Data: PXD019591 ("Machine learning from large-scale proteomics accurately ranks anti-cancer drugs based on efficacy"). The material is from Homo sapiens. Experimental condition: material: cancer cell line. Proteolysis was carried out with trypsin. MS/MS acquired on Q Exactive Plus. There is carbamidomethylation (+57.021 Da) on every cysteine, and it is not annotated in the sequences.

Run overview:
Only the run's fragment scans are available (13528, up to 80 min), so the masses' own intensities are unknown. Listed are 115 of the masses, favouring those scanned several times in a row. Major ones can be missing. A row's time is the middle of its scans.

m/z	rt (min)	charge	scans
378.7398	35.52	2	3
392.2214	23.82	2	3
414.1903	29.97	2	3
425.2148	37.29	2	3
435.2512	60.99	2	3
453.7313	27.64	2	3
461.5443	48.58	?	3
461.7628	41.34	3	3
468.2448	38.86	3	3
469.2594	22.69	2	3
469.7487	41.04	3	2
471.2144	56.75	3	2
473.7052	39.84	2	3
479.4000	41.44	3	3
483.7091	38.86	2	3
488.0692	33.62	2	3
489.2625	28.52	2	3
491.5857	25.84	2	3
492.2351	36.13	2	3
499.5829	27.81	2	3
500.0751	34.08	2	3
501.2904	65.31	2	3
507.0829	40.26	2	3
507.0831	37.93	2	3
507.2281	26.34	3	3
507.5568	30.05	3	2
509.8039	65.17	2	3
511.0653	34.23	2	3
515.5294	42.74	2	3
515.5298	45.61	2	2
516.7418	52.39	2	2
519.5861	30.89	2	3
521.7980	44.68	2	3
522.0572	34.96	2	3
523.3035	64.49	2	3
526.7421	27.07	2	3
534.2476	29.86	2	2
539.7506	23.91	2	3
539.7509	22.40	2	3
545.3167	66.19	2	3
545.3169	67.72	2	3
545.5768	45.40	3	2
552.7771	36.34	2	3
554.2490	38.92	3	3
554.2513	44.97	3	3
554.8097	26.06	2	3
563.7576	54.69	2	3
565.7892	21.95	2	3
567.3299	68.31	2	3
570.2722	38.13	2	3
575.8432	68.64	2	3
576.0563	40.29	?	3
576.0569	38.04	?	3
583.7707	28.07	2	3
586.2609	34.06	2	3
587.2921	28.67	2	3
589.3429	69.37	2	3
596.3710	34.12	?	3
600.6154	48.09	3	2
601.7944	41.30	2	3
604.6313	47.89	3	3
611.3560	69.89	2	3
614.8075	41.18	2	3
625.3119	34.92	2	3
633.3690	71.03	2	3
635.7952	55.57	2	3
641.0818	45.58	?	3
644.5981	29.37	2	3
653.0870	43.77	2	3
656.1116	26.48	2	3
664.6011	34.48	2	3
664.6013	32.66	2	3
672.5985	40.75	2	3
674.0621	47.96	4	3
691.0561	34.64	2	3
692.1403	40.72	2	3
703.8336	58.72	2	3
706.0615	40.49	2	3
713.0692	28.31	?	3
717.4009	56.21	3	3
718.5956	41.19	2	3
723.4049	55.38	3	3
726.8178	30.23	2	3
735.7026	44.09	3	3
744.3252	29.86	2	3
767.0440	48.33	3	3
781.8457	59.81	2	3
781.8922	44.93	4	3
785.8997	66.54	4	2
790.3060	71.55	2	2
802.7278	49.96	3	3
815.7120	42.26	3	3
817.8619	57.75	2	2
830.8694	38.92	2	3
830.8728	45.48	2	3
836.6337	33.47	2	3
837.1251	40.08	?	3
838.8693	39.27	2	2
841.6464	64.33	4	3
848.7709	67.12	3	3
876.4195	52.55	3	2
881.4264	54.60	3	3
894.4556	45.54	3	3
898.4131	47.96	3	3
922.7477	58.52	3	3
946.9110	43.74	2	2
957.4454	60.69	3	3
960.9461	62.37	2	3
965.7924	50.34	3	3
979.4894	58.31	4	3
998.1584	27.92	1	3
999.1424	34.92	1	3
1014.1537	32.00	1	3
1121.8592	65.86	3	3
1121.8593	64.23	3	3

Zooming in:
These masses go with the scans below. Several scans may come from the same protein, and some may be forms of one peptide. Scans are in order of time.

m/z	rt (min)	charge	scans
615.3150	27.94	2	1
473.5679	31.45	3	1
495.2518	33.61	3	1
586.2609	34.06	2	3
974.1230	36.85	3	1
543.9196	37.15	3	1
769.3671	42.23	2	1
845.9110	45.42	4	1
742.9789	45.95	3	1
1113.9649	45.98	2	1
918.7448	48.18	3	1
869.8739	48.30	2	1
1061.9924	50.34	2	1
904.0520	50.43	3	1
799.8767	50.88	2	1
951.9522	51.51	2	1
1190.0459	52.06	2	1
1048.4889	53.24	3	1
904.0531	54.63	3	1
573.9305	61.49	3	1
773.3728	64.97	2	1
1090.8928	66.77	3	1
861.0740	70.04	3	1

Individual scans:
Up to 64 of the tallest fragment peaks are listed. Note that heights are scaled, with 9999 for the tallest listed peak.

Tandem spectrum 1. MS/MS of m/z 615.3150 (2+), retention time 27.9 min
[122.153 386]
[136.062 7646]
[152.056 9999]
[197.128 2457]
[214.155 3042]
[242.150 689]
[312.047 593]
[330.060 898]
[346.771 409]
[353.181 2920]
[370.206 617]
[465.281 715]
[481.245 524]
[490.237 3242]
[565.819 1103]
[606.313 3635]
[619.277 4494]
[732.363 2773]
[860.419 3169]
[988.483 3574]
Candidates:
1) QIQQLESNNR, 99%
Fragment ions: a2 214.155, b2 242.150, b3-NH3 353.181, b3 370.206, b4-NH3 481.245, y4 490.237, prec-H2O^2+ 606.313, y5 619.277, y6 732.363, y7 860.419, y8 988.483

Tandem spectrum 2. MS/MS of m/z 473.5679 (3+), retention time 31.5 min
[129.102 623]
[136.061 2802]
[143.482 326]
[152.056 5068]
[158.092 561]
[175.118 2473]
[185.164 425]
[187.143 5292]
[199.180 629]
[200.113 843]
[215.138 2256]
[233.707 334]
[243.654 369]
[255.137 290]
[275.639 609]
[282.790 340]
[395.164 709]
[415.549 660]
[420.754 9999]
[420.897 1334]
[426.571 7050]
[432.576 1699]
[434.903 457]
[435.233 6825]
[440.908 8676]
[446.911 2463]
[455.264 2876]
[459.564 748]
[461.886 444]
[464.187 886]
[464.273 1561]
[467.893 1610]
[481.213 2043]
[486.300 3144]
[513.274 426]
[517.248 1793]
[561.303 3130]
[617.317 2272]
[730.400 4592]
Candidates: unassigned

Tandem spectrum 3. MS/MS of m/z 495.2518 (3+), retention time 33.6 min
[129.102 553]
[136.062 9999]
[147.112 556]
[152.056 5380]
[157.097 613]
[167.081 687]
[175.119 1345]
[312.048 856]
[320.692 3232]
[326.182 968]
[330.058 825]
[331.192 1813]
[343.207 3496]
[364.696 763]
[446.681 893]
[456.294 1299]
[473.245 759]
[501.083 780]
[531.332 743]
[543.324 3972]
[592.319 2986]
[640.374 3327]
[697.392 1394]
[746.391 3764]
Candidates:
1) TPRPAS(+79.97)PGPSLPAR, 55%
2) T(+79.97)PRPASPGPSLPAR, 45%
These differ only in where the modification sits.
Fragment ions (best match): y1 175.119, y6^2+ 320.692, y3-NH3 326.182, y3 343.207, y4 456.294, y5 543.324, b6-H3PO4 592.319, y6 640.374, y7 697.392, b8-H3PO4 746.391

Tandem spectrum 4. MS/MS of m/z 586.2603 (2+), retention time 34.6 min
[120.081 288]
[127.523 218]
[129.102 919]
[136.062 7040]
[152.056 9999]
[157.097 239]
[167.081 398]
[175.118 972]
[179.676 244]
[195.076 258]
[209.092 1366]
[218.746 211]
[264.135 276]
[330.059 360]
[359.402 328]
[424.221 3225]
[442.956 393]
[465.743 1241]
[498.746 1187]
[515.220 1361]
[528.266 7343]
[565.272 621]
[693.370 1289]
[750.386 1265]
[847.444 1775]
Candidates:
1) (+42.01)-TT(+79.97)PGKENFR, 95%
Fragment ions: immonium F 120.081, y1 175.118, y7^2+ 424.221, y8-H3PO4^2+ 465.743, y4 565.272, y5 693.370, y6 750.386, y7 847.444

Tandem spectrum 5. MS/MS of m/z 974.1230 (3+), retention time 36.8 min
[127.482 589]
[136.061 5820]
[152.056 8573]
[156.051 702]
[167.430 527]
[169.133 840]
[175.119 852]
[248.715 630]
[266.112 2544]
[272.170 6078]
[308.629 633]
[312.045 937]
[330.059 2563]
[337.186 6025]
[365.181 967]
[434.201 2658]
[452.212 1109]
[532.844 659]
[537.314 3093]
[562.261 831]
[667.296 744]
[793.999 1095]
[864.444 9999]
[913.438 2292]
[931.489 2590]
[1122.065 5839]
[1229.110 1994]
Candidates:
1) (-17.03)-QGPVSQSATQQPVTADKQQGHEPVS(+79.97)PR, 90%
Fragment ions: y1 175.119, b3 266.112, y2 272.170, a4 337.186, b4 365.181, b5-H2O 434.201, b5 452.212, y5-H3PO4 537.314, b6-H2O 562.261, b7 667.296, y16-H3PO4^2+ 864.444, y16^2+ 913.438, y21-H3PO4^2+ 1122.065

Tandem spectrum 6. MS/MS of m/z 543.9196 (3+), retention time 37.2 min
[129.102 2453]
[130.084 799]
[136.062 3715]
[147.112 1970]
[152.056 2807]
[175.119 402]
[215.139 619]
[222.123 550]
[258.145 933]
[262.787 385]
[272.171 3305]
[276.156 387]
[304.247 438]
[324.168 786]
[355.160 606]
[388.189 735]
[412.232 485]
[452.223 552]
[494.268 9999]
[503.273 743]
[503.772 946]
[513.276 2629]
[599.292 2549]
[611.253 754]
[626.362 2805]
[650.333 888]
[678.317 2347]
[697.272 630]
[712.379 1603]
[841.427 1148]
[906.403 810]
Candidates:
1) VSHPQEPMLTAS(+79.97)PR, 95%
Fragment ions: y1 175.119, y2 272.171, b3 324.168, internal PQE 355.160, b7^2+ 388.189, y4-H3PO4 412.232, y5-H3PO4 513.276, y5 611.253, y6-H3PO4 626.362, b6 678.317, b8 906.403

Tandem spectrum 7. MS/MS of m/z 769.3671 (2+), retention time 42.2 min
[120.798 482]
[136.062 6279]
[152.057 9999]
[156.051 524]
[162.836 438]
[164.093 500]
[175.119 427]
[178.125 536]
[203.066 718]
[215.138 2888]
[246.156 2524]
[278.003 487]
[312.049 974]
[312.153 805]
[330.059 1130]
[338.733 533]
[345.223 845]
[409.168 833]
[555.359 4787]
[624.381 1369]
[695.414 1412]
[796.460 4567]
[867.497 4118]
Candidates:
1) ELSDQATAS(+79.97)PIVAR, 99%
Fragment ions: y1 175.119, internal SD 203.066, a2 215.138, y2 246.156, b3-H2O 312.153, y3 345.223, y5 555.359, y6-H3PO4 624.381, y7-H3PO4 695.414, y8-H3PO4 796.460, y9-H3PO4 867.497

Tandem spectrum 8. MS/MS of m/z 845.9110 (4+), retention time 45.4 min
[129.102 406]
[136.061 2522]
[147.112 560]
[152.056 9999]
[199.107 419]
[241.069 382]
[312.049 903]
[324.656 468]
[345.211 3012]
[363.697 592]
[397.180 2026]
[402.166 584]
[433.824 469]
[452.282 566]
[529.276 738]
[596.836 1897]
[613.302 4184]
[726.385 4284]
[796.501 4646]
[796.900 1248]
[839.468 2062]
Candidates:
1) RGAAAADLLSSS(+79.97)PESQHGGTQSPGGGQPLLQPTK, 25%
2) RGAAAADLLSSSPESQHGGTQS(+79.97)PGGGQPLLQPTK, 20%
These differ only in where the modification sits.
Fragment ions (best match): y1-H2O 129.102, y1 147.112, internal PT 199.107, y3 345.211, b8^2+ 363.697, internal PGGGQ 397.180, internal QPLL 452.282, y12^2+ 596.836, b7 613.302, b8 726.385, b9 839.468

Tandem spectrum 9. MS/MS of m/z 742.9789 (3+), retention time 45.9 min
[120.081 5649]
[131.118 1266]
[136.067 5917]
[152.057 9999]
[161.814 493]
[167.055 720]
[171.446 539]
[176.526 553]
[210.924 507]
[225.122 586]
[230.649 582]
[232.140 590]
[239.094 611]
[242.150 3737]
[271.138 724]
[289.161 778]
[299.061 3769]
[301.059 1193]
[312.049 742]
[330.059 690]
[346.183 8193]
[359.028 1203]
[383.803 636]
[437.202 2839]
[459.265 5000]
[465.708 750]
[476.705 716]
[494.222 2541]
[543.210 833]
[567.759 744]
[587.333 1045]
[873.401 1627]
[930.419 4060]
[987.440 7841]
Candidates:
1) LQSSSASYGGGFGGGS(+79.97)CQLGGGR, 90%
Fragment ions: immonium F 120.081, b2-NH3 225.122, y2 232.140, b2 242.150, y3 289.161, y4 346.183, y9-H3PO4^2+ 437.202, y5 459.265, y10-H3PO4^2+ 465.708, y11-H3PO4^2+ 494.222, y11^2+ 543.210, y12-H3PO4^2+ 567.759, y9-H3PO4 873.401, y10-H3PO4 930.419, y11-H3PO4 987.440

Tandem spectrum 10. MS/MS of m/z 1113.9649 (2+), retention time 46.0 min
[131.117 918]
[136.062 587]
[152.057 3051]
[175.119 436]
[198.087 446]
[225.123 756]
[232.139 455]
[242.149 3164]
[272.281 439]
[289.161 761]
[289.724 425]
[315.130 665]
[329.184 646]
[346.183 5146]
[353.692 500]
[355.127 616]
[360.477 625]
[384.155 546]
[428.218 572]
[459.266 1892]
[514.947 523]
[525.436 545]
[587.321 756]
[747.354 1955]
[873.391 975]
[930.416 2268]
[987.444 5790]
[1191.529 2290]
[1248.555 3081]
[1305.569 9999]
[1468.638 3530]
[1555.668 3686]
Same neutral mass as scan 9, at another charge and at about the same time. Recurring here: scan 9's b2, y2, y3, y4 and y5.
Candidates:
1) LQSSSASYGGGFGGGS(+79.97)CQLGGGR, 99%
Fragment ions: y1 175.119, b2-NH3 225.123, y2 232.139, b2 242.149, y3 289.161, b3 329.184, y4 346.183, y5 459.266, y6 587.321, y7 747.354, y9-H3PO4 873.391, y10-H3PO4 930.416, y11-H3PO4 987.444, y13-H3PO4 1191.529, y14-H3PO4 1248.555, y15-H3PO4 1305.569, y16-H3PO4 1468.638, y17-H3PO4 1555.668

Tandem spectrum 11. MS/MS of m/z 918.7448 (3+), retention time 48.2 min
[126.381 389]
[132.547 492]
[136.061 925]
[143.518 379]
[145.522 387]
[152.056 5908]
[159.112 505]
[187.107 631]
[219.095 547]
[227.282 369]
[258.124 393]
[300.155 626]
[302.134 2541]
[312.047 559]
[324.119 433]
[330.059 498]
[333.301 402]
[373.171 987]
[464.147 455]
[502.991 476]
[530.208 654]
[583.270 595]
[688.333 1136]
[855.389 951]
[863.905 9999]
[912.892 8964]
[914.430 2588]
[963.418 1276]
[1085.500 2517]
Candidates:
1) SVDALDDLTPPSTAESGSRS(+79.97)PTSNGGR, 35%
2) SVDALDDLTPPSTAESGS(+79.97)RSPTSNGGR, 10%
3) SVDALDDLTPPSTAES(+79.97)GSRSPTSNGGR, 5%
4) SVDALDDLTPPS(+79.97)TAESGSRSPTSNGGR, 5%
These differ only in where the modification sits.
Fragment ions (best match): a2 159.112, b2 187.107, internal DAL 300.155, b3 302.134, b4 373.171, b6-H2O 583.270, y7 688.333, y18-H3PO4^2+ 863.905, y18^2+ 912.892, y19-H3PO4^2+ 914.430, y19^2+ 963.418

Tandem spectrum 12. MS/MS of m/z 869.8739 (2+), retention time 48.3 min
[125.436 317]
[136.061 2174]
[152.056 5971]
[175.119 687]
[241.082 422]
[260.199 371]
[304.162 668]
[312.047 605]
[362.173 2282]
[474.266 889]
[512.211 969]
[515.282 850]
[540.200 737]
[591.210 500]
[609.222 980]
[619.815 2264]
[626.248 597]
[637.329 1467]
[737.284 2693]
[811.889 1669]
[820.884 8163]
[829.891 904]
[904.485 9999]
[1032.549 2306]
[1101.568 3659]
Candidates:
1) (+42.01)-SESGHS(+79.97)QPGLYGIER, 99%
Fragment ions: y1 175.119, b2-H2O 241.082, y2 304.162, y4 474.266, a5 512.211, b5 540.200, b6-H3PO4 609.222, y11-H3PO4^2+ 619.815, y5 637.329, b7-H3PO4 737.284, prec-H3PO4^2+ 820.884, y8 904.485, y9 1032.549, y10-H3PO4 1101.568

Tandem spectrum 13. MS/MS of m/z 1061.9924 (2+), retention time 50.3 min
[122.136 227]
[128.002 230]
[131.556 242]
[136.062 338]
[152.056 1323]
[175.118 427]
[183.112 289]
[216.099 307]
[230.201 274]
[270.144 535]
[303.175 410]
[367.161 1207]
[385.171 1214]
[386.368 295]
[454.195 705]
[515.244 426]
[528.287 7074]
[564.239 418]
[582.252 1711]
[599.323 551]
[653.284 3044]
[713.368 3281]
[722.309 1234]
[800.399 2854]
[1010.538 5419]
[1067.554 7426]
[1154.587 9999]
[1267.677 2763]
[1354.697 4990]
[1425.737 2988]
Candidates:
1) SS(+79.97)IDSQASLSGPLSGGAPGAGAR, 55%
2) S(+79.97)SIDSQASLSGPLSGGAPGAGAR, 35%
3) SSIDS(+79.97)QASLSGPLSGGAPGAGAR, 10%
These differ only in where the modification sits.
Fragment ions (best match): y1 175.118, internal SQ 216.099, b3-H3PO4 270.144, y3 303.175, b4-H3PO4 385.171, y6 528.287, y7 599.323, y9 713.368, y10 800.399, y12 1010.538, y13 1067.554, y14 1154.587, y15 1267.677, y16 1354.697, y17 1425.737

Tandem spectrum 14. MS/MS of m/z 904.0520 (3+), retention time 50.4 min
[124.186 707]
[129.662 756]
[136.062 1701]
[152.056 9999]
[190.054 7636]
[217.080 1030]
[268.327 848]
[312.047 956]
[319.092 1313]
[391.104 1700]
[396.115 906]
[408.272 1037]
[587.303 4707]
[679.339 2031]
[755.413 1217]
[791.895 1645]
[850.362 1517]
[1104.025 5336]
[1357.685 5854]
Candidates:
1) (+42.01)-M(+15.99)ESPGESGAGS(+79.97)PGAPSPSSFTTGHLAR, 70%
2) (+42.01)-M(+15.99)ESPGES(+79.97)GAGSPGAPSPSSFTTGHLAR, 15%
3) (+42.01)-M(+15.99)ES(+79.97)PGESGAGSPGAPSPSSFTTGHLAR, 5%
These differ only in where the modification sits.
Fragment ions (best match): b1 190.054, internal ES 217.080, b2 319.092, y11^2+ 587.303, y13^2+ 679.339, y7 755.413, y16^2+ 791.895, y24-H3PO4^2+ 1104.025, y13 1357.685

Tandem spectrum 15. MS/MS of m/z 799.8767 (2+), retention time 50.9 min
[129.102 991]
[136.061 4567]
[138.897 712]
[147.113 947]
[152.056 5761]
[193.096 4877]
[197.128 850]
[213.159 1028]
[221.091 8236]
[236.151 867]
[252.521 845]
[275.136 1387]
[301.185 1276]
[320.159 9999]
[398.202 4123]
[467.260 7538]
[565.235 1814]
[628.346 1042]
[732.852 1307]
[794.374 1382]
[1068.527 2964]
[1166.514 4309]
Candidates:
1) GYVLGETSNLPS(+79.97)PGK, 90%
Fragment ions: y1-H2O 129.102, y1 147.113, a2 193.096, internal VL 213.159, b2 221.091, y3 301.185, b3 320.159, y5-H3PO4 467.260, y5 565.235, y11-H3PO4 1068.527, y11 1166.514

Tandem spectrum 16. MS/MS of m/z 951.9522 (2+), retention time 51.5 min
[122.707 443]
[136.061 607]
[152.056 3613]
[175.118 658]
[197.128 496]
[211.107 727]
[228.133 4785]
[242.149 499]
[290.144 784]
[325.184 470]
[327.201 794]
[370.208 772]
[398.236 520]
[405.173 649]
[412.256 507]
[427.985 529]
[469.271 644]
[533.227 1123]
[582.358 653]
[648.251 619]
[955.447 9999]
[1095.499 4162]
Candidates:
1) VQVAALQAS(+79.97)PPLDQDDR, 99%
Fragment ions: y1 175.118, b2-NH3 211.107, b2 228.133, internal LQ 242.149, y2 290.144, b3 327.201, internal QVAA 370.208, b4 398.236, y3 405.173, b5 469.271, y4 533.227, b6 582.358, y5 648.251, y8 955.447, y10-H3PO4 1095.499

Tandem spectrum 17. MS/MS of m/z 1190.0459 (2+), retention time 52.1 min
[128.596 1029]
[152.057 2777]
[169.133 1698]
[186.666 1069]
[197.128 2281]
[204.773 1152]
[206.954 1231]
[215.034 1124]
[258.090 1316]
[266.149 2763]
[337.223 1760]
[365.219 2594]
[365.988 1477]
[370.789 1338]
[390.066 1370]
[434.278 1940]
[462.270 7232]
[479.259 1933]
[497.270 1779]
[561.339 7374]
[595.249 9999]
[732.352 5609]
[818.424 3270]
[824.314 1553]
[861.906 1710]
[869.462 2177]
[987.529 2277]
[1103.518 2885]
Candidates:
1) VPPAPVPCPPPS(+79.97)PGPSAVPSS(+79.97)PK, 65%
2) VPPAPVPCPPPS(+79.97)PGPSAVPS(+79.97)SPK, 20%
These differ only in where the modification sits.
Fragment ions (best match): a2 169.133, b2 197.128, internal PC 258.090, internal PPA 266.149, a4 337.223, b4 365.219, a5 434.278, b5 462.270, y5-H3PO4 497.270, b6 561.339, y5 595.249, y15-H3PO4^2+ 732.352, b8 818.424, y11 1103.518

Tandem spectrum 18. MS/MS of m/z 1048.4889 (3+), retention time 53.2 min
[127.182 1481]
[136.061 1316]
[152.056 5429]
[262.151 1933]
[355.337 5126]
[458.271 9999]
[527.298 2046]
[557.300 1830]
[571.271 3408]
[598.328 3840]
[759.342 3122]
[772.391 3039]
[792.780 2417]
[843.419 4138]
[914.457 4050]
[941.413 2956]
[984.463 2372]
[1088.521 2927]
Candidates:
1) TSPVTASDPAGPSYAAATLQASSAASSAS(+79.97)PVSR, 90%
Fragment ions: y2 262.151, y4 458.271, y5-H3PO4 527.298, b6 557.300, internal PVTASD 571.271, y6-H3PO4 598.328, b8 759.342, y8-H3PO4 772.391, y9-H3PO4 843.419, y10-H3PO4 914.457, y9 941.413, b11 984.463, y12-H3PO4 1088.521

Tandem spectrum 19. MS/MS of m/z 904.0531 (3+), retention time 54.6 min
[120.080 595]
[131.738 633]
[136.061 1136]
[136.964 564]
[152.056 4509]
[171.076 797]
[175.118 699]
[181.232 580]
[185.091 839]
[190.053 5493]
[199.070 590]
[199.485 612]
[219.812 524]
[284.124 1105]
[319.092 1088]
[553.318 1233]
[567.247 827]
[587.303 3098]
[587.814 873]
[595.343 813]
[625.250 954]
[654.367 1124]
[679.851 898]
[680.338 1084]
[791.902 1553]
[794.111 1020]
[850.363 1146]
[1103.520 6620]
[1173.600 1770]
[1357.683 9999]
Candidates:
1) (+42.01)-M(+15.99)ES(+79.97)PGESGAGSPGAPSPSSFTTGHLAR, 45%
2) (+42.01)-M(+15.99)ESPGESGAGS(+79.97)PGAPSPSSFTTGHLAR, 35%
3) (+42.01)-M(+15.99)ESPGES(+79.97)GAGSPGAPSPSSFTTGHLAR, 10%
These differ only in where the modification sits.
Fragment ions (best match): immonium F 120.080, y1 175.118, internal SP 185.091, b1 190.053, internal PGE 284.124, b2 319.092, y5 553.318, y11^2+ 587.303, y6 654.367, y16^2+ 791.902, y11 1173.600, y13 1357.683

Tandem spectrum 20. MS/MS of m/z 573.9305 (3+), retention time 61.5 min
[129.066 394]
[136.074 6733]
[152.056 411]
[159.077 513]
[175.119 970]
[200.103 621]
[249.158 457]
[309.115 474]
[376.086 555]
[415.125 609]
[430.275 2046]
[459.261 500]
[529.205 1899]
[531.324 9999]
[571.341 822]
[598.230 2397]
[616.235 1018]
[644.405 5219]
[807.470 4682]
Candidates:
1) AS(+79.97)GEMASAQYITAALR, 50%
2) ASGEMAS(+79.97)AQYITAALR, 40%
These differ only in where the modification sits.
Fragment ions (best match): immonium Y 136.074, internal AS 159.077, y1 175.119, internal AQ 200.103, y4 430.275, y8-H2O^2+ 459.261, b6-H3PO4 529.205, y5 531.324, b7-H3PO4 616.235, y6 644.405, y7 807.470

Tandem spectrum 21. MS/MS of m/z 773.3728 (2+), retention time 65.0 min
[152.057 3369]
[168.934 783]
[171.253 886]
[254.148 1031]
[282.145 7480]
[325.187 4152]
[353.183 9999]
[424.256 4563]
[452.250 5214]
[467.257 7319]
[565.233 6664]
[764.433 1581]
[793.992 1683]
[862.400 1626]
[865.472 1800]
Candidates:
1) (-17.03)-QGIAVMTPTVPGS(+79.97)PK, 90%
Fragment ions: a3 254.148, b3 282.145, a4 325.187, b4 353.183, a5 424.256, b5 452.250, y5-H3PO4 467.257, y5 565.233, y8-H3PO4 764.433, y8 862.400, y9-H3PO4 865.472

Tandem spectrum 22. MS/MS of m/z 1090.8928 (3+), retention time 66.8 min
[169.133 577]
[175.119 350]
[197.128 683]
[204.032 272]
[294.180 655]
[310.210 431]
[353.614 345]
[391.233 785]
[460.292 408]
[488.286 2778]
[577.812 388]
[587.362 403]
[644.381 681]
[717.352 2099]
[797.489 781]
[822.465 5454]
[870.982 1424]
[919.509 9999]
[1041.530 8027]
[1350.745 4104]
Candidates:
1) VSTETSSPLS(+79.97)PPAVPPPPVPVLPGAVPSQTER, 35%
2) VSTETSS(+79.97)PLSPPAVPPPPVPVLPGAVPSQTER, 30%
3) VS(+79.97)TETSSPLSPPAVPPPPVPVLPGAVPSQTER, 10%
4) VSTETS(+79.97)SPLSPPAVPPPPVPVLPGAVPSQTER, 5%
These differ only in where the modification sits.
Fragment ions (best match): internal VP-CO 169.133, y1 175.119, internal VP 197.128, internal VPP 294.180, internal PVL 310.210, internal VPPP 391.233, internal PPPPV 488.286, y11^2+ 577.812, y6 717.352, y16^2+ 822.465, y17^2+ 870.982, y18^2+ 919.509, y10 1041.530, y13 1350.745

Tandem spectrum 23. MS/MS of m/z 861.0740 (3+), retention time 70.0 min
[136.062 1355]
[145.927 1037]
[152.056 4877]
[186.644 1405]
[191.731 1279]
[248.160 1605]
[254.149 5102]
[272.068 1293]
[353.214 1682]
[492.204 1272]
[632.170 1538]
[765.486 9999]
Candidates:
1) AS(+79.97)LVALPEQTASEEET(+79.97)PPPLLTK, 30%
2) AS(+79.97)LVALPEQTAS(+79.97)EEETPPPLLTK, 15%
3) AS(+79.97)LVALPEQT(+79.97)ASEEETPPPLLTK, 5%
These differ only in where the modification sits.
Fragment ions (best match): y2 248.160, b3-H3PO4 254.149, b4-H3PO4 353.214, y7 765.486

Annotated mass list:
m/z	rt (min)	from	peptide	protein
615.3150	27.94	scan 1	QIQQLESNNR	ROCK2
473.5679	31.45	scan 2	unknown	-
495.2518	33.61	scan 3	TPRPAS(+79.97)PGPSLPAR (site uncertain)	MICALL2
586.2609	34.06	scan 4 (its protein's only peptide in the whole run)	(+42.01)-TT(+79.97)PGKENFR	KPNA1 (rests on one peptide)
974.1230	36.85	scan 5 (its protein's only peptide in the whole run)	(-17.03)-QGPVSQSATQQPVTADKQQGHEPVS(+79.97)PR	WAC (rests on one peptide)
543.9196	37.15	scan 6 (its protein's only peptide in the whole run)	VSHPQEPMLTAS(+79.97)PR	NOS1AP (rests on one peptide)
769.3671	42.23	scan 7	ELSDQATAS(+79.97)PIVAR	WDR44
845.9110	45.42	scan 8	RGAAAADLLSSS(+79.97)PESQHGGTQSPGGGQPLLQPTK (only a guess)	PTPN23, if the peptide is right
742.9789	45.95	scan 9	LQSSSASYGGGFGGGS(+79.97)CQLGGGR	KRT13 (or a close relative), a contaminant
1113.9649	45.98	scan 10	LQSSSASYGGGFGGGS(+79.97)CQLGGGR	KRT13 (or a close relative), a contaminant
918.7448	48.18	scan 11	SVDALDDLTPPSTAESGSRS(+79.97)PTSNGGR (only a guess)	LSR, if the peptide is right
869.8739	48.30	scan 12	(+42.01)-SESGHS(+79.97)QPGLYGIER	SMG9
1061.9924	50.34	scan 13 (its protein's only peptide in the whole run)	SS(+79.97)IDSQASLSGPLSGGAPGAGAR (site uncertain)	CCDC85C (rests on one peptide)
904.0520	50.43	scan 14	(+42.01)-M(+15.99)ESPGESGAGS(+79.97)PGAPSPSSFTTGHLAR (site uncertain)	RIN1
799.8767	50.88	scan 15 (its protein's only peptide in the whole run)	GYVLGETSNLPS(+79.97)PGK	SPRTN (rests on one peptide)
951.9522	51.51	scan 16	VQVAALQAS(+79.97)PPLDQDDR	TJP2
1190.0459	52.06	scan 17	VPPAPVPCPPPS(+79.97)PGPSAVPSS(+79.97)PK (site uncertain)	BAG3
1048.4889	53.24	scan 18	TSPVTASDPAGPSYAAATLQASSAASSAS(+79.97)PVSR	XRCC1
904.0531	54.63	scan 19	(+42.01)-M(+15.99)ES(+79.97)PGESGAGSPGAPSPSSFTTGHLAR (site uncertain)	RIN1
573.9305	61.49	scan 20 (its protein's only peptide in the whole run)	AS(+79.97)GEMASAQYITAALR (site uncertain)	USP14 (rests on one peptide)
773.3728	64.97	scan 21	(-17.03)-QGIAVMTPTVPGS(+79.97)PK	SHANK2
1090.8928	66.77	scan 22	VSTETSSPLS(+79.97)PPAVPPPPVPVLPGAVPSQTER (only a guess)	RIN1, if the peptide is right
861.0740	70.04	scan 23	AS(+79.97)LVALPEQTASEEET(+79.97)PPPLLTK (only a guess)	ACIN1, if the peptide is right